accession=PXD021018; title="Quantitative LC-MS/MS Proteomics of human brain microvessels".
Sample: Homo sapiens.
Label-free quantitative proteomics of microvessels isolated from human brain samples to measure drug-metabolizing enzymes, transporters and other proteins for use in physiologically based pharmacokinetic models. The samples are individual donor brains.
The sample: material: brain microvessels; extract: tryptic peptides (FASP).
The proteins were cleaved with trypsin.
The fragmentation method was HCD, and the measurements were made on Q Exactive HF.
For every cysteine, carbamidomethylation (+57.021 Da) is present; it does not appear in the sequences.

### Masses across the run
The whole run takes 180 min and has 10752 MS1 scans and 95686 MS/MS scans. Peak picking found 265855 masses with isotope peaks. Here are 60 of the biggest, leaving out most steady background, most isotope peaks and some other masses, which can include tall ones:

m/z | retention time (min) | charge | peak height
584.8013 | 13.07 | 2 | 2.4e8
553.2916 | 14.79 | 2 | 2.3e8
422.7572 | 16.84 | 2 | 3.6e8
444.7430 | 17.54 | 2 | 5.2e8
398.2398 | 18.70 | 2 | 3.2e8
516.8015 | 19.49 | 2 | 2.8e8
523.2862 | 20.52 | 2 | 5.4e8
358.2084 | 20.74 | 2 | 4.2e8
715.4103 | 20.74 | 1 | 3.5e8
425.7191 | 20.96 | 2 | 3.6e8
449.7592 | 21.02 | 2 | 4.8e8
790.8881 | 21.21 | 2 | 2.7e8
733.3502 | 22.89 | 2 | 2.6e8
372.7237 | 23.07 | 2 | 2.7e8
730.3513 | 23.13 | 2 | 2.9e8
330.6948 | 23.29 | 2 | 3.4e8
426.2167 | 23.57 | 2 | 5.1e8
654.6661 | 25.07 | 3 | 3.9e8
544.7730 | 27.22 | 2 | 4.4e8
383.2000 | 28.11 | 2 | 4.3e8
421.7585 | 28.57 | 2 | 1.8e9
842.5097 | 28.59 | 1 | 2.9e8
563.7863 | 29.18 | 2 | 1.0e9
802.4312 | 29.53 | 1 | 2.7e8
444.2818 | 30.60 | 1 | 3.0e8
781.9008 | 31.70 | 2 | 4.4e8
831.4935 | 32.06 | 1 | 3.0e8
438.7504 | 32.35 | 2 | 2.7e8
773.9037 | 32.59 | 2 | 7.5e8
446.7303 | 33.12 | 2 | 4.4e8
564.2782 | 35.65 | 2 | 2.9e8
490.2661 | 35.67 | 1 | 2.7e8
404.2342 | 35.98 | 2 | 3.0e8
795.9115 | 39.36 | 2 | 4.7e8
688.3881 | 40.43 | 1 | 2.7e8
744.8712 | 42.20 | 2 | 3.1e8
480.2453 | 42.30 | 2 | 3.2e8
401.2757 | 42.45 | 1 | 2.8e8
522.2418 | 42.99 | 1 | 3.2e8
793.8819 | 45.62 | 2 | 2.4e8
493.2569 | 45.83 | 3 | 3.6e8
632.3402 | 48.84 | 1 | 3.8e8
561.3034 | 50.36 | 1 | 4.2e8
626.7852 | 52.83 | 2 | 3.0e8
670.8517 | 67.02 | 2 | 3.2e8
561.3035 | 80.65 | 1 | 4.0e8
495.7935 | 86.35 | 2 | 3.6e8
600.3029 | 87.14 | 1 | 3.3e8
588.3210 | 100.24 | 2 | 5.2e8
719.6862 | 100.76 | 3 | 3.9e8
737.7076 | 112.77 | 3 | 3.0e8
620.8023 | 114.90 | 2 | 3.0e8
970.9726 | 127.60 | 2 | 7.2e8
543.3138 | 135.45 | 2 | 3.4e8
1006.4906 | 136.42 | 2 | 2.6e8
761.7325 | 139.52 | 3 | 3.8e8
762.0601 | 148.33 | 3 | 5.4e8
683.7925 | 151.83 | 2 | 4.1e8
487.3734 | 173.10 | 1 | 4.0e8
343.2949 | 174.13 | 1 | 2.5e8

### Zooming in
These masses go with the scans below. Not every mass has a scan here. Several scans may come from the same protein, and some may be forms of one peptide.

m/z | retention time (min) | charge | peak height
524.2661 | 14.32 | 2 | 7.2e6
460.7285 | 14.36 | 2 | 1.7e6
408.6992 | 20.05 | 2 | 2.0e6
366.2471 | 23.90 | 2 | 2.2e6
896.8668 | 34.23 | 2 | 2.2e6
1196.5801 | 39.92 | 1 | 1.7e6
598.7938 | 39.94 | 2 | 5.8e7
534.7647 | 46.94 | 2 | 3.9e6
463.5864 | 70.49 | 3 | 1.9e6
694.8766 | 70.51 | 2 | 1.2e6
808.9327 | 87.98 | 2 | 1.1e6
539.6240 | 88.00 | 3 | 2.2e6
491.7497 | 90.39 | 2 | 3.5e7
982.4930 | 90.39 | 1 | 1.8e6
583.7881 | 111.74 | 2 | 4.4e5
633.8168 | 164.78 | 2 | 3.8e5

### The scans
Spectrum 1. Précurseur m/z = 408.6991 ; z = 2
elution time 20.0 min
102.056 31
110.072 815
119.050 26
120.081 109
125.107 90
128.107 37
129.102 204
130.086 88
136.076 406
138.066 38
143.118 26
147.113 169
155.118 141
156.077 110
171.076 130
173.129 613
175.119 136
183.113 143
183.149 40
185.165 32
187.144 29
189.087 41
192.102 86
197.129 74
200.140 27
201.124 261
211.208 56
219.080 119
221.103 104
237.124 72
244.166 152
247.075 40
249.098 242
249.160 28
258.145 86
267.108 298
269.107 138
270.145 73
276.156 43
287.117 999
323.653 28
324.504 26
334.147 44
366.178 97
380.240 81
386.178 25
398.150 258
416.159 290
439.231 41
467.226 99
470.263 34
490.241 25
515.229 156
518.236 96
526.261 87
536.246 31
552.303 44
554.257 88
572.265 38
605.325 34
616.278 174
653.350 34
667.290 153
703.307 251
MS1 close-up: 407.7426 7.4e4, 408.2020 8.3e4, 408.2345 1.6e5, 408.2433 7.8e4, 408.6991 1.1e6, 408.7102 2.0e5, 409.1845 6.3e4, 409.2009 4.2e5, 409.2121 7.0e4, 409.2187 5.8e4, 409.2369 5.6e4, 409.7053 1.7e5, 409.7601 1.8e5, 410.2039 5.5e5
Ions assigned: [(102.056, "immonium E"), (110.072, "immonium H"), (171.076, "int ST-H2O"), (173.129, "a2"), (183.113, "b2-H2O"), (189.087, "int ST"), (201.124, "b2"), (249.098, "int EH-H2O"), (267.108, "int EH"), (269.107, "y2-H2O"), (287.117, "y2"), (366.178, "int VEH"), (398.150, "y3-H2O"), (416.159, "y3"), (467.226, "int TVEH"), (515.229, "y4"), (616.278, "y5"), (703.307, "y6")]
Sequence: LSTVEHM
ID confidence: secure, 99%
Competing matches: none
Source protein: Glycerophosphocholine cholinephosphodiesterase ENPP6 (ENPP6, Q6UWR7)

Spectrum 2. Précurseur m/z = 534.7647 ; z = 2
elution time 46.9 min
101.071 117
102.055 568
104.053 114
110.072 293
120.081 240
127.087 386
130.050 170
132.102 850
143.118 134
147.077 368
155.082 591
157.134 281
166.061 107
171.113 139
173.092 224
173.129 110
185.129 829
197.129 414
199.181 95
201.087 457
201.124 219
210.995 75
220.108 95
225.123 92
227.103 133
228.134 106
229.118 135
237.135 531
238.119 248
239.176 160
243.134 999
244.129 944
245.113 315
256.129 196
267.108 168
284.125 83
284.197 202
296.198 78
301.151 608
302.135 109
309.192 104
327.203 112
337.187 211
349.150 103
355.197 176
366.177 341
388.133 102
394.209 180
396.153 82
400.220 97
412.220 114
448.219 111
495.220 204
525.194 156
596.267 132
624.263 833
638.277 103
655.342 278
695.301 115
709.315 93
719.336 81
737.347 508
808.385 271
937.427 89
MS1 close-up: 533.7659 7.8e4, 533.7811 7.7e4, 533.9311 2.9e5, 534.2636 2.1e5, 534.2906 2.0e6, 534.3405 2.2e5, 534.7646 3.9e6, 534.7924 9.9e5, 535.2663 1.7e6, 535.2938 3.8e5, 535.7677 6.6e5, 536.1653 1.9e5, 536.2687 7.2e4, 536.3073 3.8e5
Ions assigned: [(102.055, "immonium E"), (110.072, "immonium H"), (132.102, "y1"), (237.135, "b2"), (243.134, "y2-H2O"), (366.177, "b3"), (388.133, "int EEE"), (396.153, "int HEE"), (495.220, "b4"), (525.194, "int HEEE"), (596.267, "a5"), (624.263, "b5"), (719.336, "b6-H2O"), (737.347, "b6"), (808.385, "b7"), (937.427, "b8")]
Sequence: VHEEEIAEL
ID confidence: secure, 99%
Competing matches: none
Source protein: Neurofilament light polypeptide (NEFL, P07196)

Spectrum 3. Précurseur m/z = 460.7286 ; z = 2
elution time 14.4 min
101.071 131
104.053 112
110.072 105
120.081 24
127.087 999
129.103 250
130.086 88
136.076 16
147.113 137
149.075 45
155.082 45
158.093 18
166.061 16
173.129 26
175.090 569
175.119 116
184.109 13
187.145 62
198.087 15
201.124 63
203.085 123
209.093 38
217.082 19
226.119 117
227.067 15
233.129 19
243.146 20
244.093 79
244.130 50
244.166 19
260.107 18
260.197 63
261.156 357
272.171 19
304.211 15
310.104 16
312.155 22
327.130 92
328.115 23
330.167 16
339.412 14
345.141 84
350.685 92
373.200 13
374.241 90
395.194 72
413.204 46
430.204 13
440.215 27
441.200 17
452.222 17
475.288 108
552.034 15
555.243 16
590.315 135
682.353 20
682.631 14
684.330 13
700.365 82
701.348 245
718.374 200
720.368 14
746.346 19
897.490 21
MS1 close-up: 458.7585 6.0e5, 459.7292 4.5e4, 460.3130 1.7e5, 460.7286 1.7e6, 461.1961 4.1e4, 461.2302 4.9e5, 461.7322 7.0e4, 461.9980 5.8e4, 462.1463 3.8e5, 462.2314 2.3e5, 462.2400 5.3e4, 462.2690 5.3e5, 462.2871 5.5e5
Ions assigned: [(101.071, "immonium Q"), (104.053, "immonium M"), (129.103, "y1-H2O"), (130.086, "y1-NH3"), (147.113, "y1"), (175.090, "a2"), (203.085, "b2"), (217.082, "int DT"), (243.146, "y2-H2O"), (244.093, "int QD"), (244.130, "y2-NH3"), (260.107, "int MQ"), (261.156, "y2"), (312.155, "int DTI-H2O"), (327.130, "int QDT-H2O"), (330.167, "int DTI"), (345.141, "int QDT"), (350.685, "y6-H2O^2"), (374.241, "y3"), (475.288, "y4"), (590.315, "y5"), (700.365, "y6-H2O"), (701.348, "y6-NH3"), (718.374, "y6")]
Sequence: AMQDTINK
ID confidence: secure, 99%
Competing matches: none
Source protein: Neurofilament light polypeptide (NEFL, P07196)

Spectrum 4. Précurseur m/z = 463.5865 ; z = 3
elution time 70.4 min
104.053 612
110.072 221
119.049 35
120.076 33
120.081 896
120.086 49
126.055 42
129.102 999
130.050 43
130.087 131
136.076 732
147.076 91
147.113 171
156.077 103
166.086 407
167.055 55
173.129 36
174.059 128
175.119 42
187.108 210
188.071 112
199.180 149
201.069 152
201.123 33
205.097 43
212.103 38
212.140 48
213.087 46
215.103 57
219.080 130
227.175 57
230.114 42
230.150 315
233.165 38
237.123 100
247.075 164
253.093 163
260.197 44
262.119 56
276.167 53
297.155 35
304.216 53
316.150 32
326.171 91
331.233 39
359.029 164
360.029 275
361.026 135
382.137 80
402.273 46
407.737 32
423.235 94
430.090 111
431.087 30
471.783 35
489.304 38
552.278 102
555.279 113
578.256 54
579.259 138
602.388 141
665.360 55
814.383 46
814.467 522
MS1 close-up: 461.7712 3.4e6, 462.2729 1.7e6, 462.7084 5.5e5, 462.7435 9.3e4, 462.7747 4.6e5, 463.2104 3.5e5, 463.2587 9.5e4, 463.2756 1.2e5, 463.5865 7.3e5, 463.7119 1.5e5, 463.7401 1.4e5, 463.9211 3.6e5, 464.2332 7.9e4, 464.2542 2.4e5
Ions assigned: [(104.053, "immonium M"), (129.102, "y1-H2O"), (130.087, "y1-NH3"), (147.113, "y1"), (212.103, "int SAA-H2O"), (219.080, "a2"), (230.114, "int SAA"), (247.075, "b2"), (260.197, "y2"), (316.150, "int DVT"), (326.171, "int PDL"), (331.233, "y3"), (402.273, "y4"), (407.737, "y8^2"), (471.783, "y9^2"), (489.304, "y5"), (555.279, "int PDLSAA"), (602.388, "y6"), (814.467, "y8")]
Sequence: MDVTKPDLSAALK
ID confidence: secure, 99%
Competing matches: none
Source protein: Neurofilament light polypeptide (NEFL, P07196)

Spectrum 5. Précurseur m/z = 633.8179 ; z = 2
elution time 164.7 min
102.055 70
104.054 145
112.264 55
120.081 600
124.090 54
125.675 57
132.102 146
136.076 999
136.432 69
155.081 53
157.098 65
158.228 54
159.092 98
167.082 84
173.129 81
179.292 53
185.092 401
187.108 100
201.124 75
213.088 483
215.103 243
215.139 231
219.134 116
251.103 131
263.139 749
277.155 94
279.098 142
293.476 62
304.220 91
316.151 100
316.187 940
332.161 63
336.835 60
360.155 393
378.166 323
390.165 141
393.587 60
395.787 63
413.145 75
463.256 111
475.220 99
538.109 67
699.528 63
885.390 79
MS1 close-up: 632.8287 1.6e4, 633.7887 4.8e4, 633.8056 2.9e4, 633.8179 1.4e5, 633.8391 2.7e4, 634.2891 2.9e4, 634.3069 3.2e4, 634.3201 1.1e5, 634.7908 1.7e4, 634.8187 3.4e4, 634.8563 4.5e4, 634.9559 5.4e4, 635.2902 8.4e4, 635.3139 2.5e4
Ions assigned: [(120.081, "immonium F"), (132.102, "y1"), (136.076, "immonium Y"), (157.098, "int PS-CO"), (167.082, "int PS-H2O"), (185.092, "int PS"), (187.108, "a2"), (201.124, "y2-H2O"), (213.088, "int PD"), (215.103, "b2"), (215.139, "int LT"), (219.134, "y2"), (251.103, "int DY-CO"), (277.155, "int YL"), (279.098, "int DY"), (316.187, "y3"), (332.161, "int FPS"), (360.155, "b3-H2O"), (378.166, "b3"), (463.256, "y4")]
Sequence: VDYLTPDFPSL
ID confidence: secure, 99%
Competing matches: none
Source protein: Glycerophosphocholine cholinephosphodiesterase ENPP6 (ENPP6, Q6UWR7)

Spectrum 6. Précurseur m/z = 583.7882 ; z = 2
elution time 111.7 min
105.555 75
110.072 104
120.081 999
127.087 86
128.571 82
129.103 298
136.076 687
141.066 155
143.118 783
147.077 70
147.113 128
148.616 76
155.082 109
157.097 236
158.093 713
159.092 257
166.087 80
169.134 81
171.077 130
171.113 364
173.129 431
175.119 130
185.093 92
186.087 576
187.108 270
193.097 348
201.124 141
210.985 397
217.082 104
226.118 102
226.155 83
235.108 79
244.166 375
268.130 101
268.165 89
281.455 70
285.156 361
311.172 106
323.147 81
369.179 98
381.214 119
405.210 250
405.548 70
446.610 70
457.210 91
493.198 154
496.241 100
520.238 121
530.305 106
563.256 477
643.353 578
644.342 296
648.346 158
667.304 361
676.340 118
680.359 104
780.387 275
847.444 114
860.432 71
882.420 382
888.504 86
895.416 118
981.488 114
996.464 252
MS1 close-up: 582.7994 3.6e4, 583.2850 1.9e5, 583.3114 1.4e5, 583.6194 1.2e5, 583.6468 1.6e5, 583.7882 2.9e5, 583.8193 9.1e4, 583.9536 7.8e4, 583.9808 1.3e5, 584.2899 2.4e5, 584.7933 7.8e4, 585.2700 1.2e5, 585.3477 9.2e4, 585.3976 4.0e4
Ions assigned: [(120.081, "immonium F"), (129.103, "y1-H2O"), (147.113, "y1"), (158.093, "a2"), (186.087, "b2"), (268.130, "b3-NH3"), (285.156, "b3"), (381.214, "y3"), (496.241, "y4"), (680.359, "y6"), (882.420, "y8"), (981.488, "y9")]
Sequence: NAVSDALDSFK
ID confidence: secure, 99%
Competing matches: none
Source protein: Glycerophosphocholine cholinephosphodiesterase ENPP6 (ENPP6, Q6UWR7)

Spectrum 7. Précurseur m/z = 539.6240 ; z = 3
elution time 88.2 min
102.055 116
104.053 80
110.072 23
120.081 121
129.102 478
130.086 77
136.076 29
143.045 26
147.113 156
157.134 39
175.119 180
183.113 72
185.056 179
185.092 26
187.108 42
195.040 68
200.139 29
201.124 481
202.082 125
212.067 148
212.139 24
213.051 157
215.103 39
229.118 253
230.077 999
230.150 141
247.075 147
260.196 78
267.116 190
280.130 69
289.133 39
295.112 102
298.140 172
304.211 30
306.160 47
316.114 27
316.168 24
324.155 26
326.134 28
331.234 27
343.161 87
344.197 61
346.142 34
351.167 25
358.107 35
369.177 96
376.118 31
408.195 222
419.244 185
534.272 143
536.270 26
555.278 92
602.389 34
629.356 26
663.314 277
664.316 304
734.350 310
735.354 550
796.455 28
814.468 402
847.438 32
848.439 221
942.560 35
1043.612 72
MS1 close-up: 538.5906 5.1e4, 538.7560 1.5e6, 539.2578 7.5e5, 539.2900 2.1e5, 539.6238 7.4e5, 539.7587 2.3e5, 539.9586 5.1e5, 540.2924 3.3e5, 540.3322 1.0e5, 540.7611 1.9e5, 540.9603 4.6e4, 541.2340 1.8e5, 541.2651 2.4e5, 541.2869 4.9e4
Against scan 4, the neutral mass is about 228.11 Da heavier. Recurring here: that scan's y1, y2, y3, y6 and y8.
Ions assigned: [(102.055, "immonium E"), (104.053, "immonium M"), (129.102, "y1-H2O"), (130.086, "y1-NH3"), (147.113, "y1"), (201.124, "a2"), (229.118, "b2"), (260.196, "y2"), (331.234, "y3"), (346.142, "int MDV"), (358.107, "int EMD-H2O"), (376.118, "int EMD"), (555.278, "int PDLSAA"), (602.389, "y6"), (629.356, "y12^2"), (796.455, "y8-H2O"), (814.468, "y8"), (942.560, "y9"), (1043.612, "y10")]
Sequence: VEMDVTKPDLSAALK
ID confidence: secure, 99%
Competing matches: none
Source protein: Neurofilament light polypeptide (NEFL, P07196)

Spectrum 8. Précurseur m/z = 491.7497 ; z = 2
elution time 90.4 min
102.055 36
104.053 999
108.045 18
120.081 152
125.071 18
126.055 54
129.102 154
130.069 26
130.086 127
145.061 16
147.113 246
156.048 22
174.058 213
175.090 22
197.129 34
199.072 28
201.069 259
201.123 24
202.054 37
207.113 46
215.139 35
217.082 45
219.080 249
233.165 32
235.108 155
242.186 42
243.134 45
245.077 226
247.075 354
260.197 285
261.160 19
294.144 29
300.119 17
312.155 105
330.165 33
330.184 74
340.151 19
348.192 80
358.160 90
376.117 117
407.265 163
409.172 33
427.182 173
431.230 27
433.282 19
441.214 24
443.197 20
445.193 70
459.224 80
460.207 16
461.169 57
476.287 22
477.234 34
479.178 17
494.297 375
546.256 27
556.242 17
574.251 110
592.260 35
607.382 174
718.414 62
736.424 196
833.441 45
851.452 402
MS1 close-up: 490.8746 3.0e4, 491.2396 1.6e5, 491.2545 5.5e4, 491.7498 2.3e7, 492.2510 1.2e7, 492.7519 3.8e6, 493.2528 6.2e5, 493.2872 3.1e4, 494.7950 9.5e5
Ions assigned: [(102.055, "immonium E"), (104.053, "immonium M"), (120.081, "immonium F"), (129.102, "y1-H2O"), (130.086, "y1-NH3"), (147.113, "y1"), (201.123, "int IS"), (207.113, "int SF-CO"), (215.139, "int EI-CO"), (217.082, "int DE-CO"), (219.080, "a2"), (233.165, "int FL-CO"), (235.108, "int SF"), (242.186, "y2-H2O"), (243.134, "int EI"), (245.077, "int DE"), (247.075, "b2"), (260.197, "y2"), (261.160, "int FL"), (312.155, "int EIS-H2O"), (330.165, "int EIS"), (330.184, "int ISF-H2O"), (340.151, "int DEI-H2O"), (348.192, "int ISF"), (358.160, "int DEI"), (376.117, "b3"), (407.265, "y3"), (445.193, "int DEIS"), (476.287, "y4-H2O"), (477.234, "int EISF"), (494.297, "y4"), (607.382, "y5"), (718.414, "y6-H2O"), (736.424, "y6"), (833.441, "y7-H2O"), (851.452, "y7")]
Sequence: MDEISFLK
ID confidence: secure, 99%
Competing matches: none
Source protein: Neurofilament light polypeptide (NEFL, P07196)

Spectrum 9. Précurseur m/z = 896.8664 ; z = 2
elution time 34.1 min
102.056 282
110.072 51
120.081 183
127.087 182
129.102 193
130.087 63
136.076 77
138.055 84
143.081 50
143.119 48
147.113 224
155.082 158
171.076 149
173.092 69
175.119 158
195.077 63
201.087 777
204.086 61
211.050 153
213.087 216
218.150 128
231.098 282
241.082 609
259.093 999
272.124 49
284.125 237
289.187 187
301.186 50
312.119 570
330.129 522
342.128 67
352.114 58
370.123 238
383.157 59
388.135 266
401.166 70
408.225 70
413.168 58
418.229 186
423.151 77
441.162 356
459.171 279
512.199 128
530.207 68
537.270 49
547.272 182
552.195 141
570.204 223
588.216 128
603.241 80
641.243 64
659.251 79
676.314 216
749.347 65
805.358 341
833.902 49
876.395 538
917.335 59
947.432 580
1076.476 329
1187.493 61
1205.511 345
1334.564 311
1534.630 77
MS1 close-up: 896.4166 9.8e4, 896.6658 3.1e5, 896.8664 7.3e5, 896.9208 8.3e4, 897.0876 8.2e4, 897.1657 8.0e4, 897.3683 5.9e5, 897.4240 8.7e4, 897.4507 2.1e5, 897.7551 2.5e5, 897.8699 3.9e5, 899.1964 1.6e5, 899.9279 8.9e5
Ions assigned: [(102.056, "a1"), (129.102, "y1-H2O"), (130.087, "y1-NH3"), (143.081, "int AA"), (147.113, "y1"), (173.092, "int EA-CO"), (201.087, "int EA"), (218.150, "y2"), (231.098, "a2"), (241.082, "b2-H2O"), (259.093, "b2"), (272.124, "int EAA"), (289.187, "y3"), (312.119, "b3-H2O"), (330.129, "b3"), (370.123, "int EEE-H2O"), (388.135, "int EEE"), (401.166, "int EEAA"), (418.229, "y4"), (441.162, "b4-H2O"), (459.171, "b4"), (547.272, "y5"), (570.204, "b5-H2O"), (588.216, "b5"), (676.314, "y6"), (805.358, "y7"), (876.395, "y8"), (917.335, "b8"), (947.432, "y9"), (1076.476, "y10"), (1205.511, "y11"), (1334.564, "y12"), (1534.630, "y14")]
Sequence: EEAEEEEAAEEEEAAK
ID confidence: secure, 99%
Competing matches: none
Source protein: Neurofilament light polypeptide (NEFL, P07196)

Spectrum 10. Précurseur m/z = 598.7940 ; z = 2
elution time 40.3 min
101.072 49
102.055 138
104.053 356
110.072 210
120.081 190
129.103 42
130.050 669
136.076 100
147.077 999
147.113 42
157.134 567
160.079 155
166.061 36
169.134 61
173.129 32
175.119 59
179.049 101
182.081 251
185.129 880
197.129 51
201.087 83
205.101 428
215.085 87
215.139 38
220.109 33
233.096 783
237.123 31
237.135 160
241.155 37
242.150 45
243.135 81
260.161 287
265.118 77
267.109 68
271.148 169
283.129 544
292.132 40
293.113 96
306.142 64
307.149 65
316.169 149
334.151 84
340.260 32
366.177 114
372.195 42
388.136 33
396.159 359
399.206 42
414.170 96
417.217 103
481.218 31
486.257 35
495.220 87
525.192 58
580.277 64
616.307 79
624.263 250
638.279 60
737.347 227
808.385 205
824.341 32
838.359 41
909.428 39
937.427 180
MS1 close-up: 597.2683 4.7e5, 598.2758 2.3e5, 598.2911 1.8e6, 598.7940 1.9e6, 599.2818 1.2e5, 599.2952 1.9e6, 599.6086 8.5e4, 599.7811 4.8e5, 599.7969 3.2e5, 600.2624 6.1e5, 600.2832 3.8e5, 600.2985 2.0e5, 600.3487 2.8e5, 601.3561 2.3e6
Relative to scan 2, this peptide measures about 128.06 Da heavier. Recurring here: that scan's b2, b3, b4, b5, b6, b7 and b8. Moved by the same mass: that scan's y1 to 260.161 (y2 here).
Ions assigned: [(101.072, "immonium Q"), (102.055, "immonium E"), (110.072, "immonium H"), (130.050, "y1-NH3"), (147.077, "y1"), (237.135, "b2"), (242.150, "y2-H2O"), (243.135, "y2-NH3"), (260.161, "y2"), (366.177, "b3"), (388.136, "int EEE"), (495.220, "b4"), (525.192, "int HEEE"), (624.263, "b5"), (737.347, "b6"), (808.385, "b7"), (909.428, "a8"), (937.427, "b8")]
Sequence: VHEEEIAELQ
ID confidence: secure, 99%
Competing matches: none
Source protein: Neurofilament light polypeptide (NEFL, P07196)

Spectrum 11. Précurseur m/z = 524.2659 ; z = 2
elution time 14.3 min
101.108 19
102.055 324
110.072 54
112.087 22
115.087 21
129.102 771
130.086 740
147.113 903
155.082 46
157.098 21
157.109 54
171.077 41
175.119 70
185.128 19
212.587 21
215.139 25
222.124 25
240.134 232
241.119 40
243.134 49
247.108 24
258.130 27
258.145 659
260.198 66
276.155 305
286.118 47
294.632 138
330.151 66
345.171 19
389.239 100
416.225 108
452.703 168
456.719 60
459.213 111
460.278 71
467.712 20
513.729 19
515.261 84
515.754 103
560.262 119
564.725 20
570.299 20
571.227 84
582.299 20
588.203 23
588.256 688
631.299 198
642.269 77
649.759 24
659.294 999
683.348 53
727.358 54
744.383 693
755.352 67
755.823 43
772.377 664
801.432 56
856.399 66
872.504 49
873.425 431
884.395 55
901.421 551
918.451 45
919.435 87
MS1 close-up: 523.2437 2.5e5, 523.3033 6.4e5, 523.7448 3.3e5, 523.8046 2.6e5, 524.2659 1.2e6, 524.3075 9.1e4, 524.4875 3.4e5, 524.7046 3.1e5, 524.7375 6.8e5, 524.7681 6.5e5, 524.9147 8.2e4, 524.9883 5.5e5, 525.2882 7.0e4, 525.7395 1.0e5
Ions assigned: [(101.108, "immonium K"), (102.055, "immonium E"), (112.087, "immonium R-NH3"), (129.102, "y1-H2O"), (130.086, "y1-NH3"), (147.113, "y1"), (185.128, "int AL"), (215.139, "int LE-CO"), (243.134, "int LE"), (258.145, "y2-H2O"), (276.155, "y2"), (286.118, "b5-NH3^2"), (294.632, "b5^2"), (330.151, "b6^2"), (345.171, "b3"), (389.239, "y3"), (459.213, "b4"), (460.278, "y4"), (515.261, "precursor-H2O^2"), (515.754, "precursor-NH3^2"), (560.262, "a5"), (571.227, "b5-NH3"), (588.256, "b5"), (631.299, "a6"), (642.269, "b6-NH3"), (659.294, "b6"), (744.383, "a7"), (755.352, "b7-NH3"), (772.377, "b7"), (873.425, "a8"), (884.395, "b8-NH3"), (901.421, "b8")]
Sequence: RGMNEALEK
ID confidence: secure, 99%
Competing matches: none
Source protein: Neurofilament light polypeptide (NEFL, P07196)

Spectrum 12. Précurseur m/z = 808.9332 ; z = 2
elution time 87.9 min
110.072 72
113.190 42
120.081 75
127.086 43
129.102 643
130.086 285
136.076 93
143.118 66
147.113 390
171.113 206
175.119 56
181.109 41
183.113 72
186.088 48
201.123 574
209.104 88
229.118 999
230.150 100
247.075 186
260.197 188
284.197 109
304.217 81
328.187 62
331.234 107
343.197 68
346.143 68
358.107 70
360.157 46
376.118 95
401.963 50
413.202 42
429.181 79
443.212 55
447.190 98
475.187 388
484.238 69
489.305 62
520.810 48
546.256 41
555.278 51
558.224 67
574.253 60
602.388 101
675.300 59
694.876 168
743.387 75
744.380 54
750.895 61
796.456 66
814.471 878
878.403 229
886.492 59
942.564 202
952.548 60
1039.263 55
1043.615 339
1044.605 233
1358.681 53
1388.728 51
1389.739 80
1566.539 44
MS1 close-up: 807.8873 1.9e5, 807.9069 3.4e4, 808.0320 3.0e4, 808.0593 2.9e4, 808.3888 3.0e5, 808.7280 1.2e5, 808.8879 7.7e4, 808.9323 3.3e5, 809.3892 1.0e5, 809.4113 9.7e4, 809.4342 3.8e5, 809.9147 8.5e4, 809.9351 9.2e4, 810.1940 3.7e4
Same neutral mass as scan 7, at another charge and at about the same time. Shared peaks include that scan's b2, y1, y2, y3, y6, y8, y9 and y10.
Ions assigned: [(129.102, "y1-H2O"), (130.086, "y1-NH3"), (147.113, "y1"), (201.123, "a2"), (229.118, "b2"), (230.150, "int TK"), (247.075, "int MD"), (260.197, "y2"), (331.234, "y3"), (343.197, "int LSAA"), (346.143, "int MDV"), (358.107, "int EMD-H2O"), (360.157, "b3"), (376.118, "int EMD"), (413.202, "int PDLS"), (447.190, "a4"), (475.187, "b4"), (484.238, "int PDLSA"), (489.305, "y5"), (546.256, "a5"), (555.278, "int PDLSAA"), (574.253, "b5"), (602.388, "y6"), (675.300, "b6"), (694.876, "y13^2"), (750.895, "y14-NH3^2"), (796.456, "y8-H2O"), (814.471, "y8"), (942.564, "y9"), (1043.615, "y10")]
Sequence: VEMDVTKPDLSAALK
ID confidence: secure, 99%
Competing matches: none
Source protein: Neurofilament light polypeptide (NEFL, P07196)

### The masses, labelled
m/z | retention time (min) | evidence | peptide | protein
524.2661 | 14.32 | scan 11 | RGMNEALEK | NEFL
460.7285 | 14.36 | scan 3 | AMQDTINK | NEFL
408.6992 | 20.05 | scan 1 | LSTVEHM | ENPP6
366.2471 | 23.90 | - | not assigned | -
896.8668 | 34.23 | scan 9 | EEAEEEEAAEEEEAAK | NEFL
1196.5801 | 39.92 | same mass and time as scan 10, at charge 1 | VHEEEIAELQ | NEFL
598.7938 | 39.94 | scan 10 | VHEEEIAELQ | NEFL
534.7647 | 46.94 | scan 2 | VHEEEIAEL | NEFL
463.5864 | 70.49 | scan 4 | MDVTKPDLSAALK | NEFL
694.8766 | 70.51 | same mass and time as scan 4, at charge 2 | MDVTKPDLSAALK | NEFL
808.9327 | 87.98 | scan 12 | VEMDVTKPDLSAALK | NEFL
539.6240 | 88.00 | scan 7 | VEMDVTKPDLSAALK | NEFL
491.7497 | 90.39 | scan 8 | MDEISFLK | NEFL
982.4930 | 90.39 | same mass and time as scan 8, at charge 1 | MDEISFLK | NEFL
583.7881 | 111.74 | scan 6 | NAVSDALDSFK | ENPP6
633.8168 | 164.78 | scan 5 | VDYLTPDFPSL | ENPP6

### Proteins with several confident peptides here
- Scans 1, 5 and 6: 3 peptides of Glycerophosphocholine cholinephosphodiesterase ENPP6 (ENPP6, Q6UWR7). These scans cover residues 60-70, 168-178 and 290-296 of its 440 residues.
- Scans 2, 3, 4, 7, 8, 9, 10, 11 and 12: 8 peptides of Neurofilament light polypeptide (NEFL, P07196). These scans cover residues 217-224, 226-235, 245-259, 323-331, 346-353 and 484-499 of its 543 residues.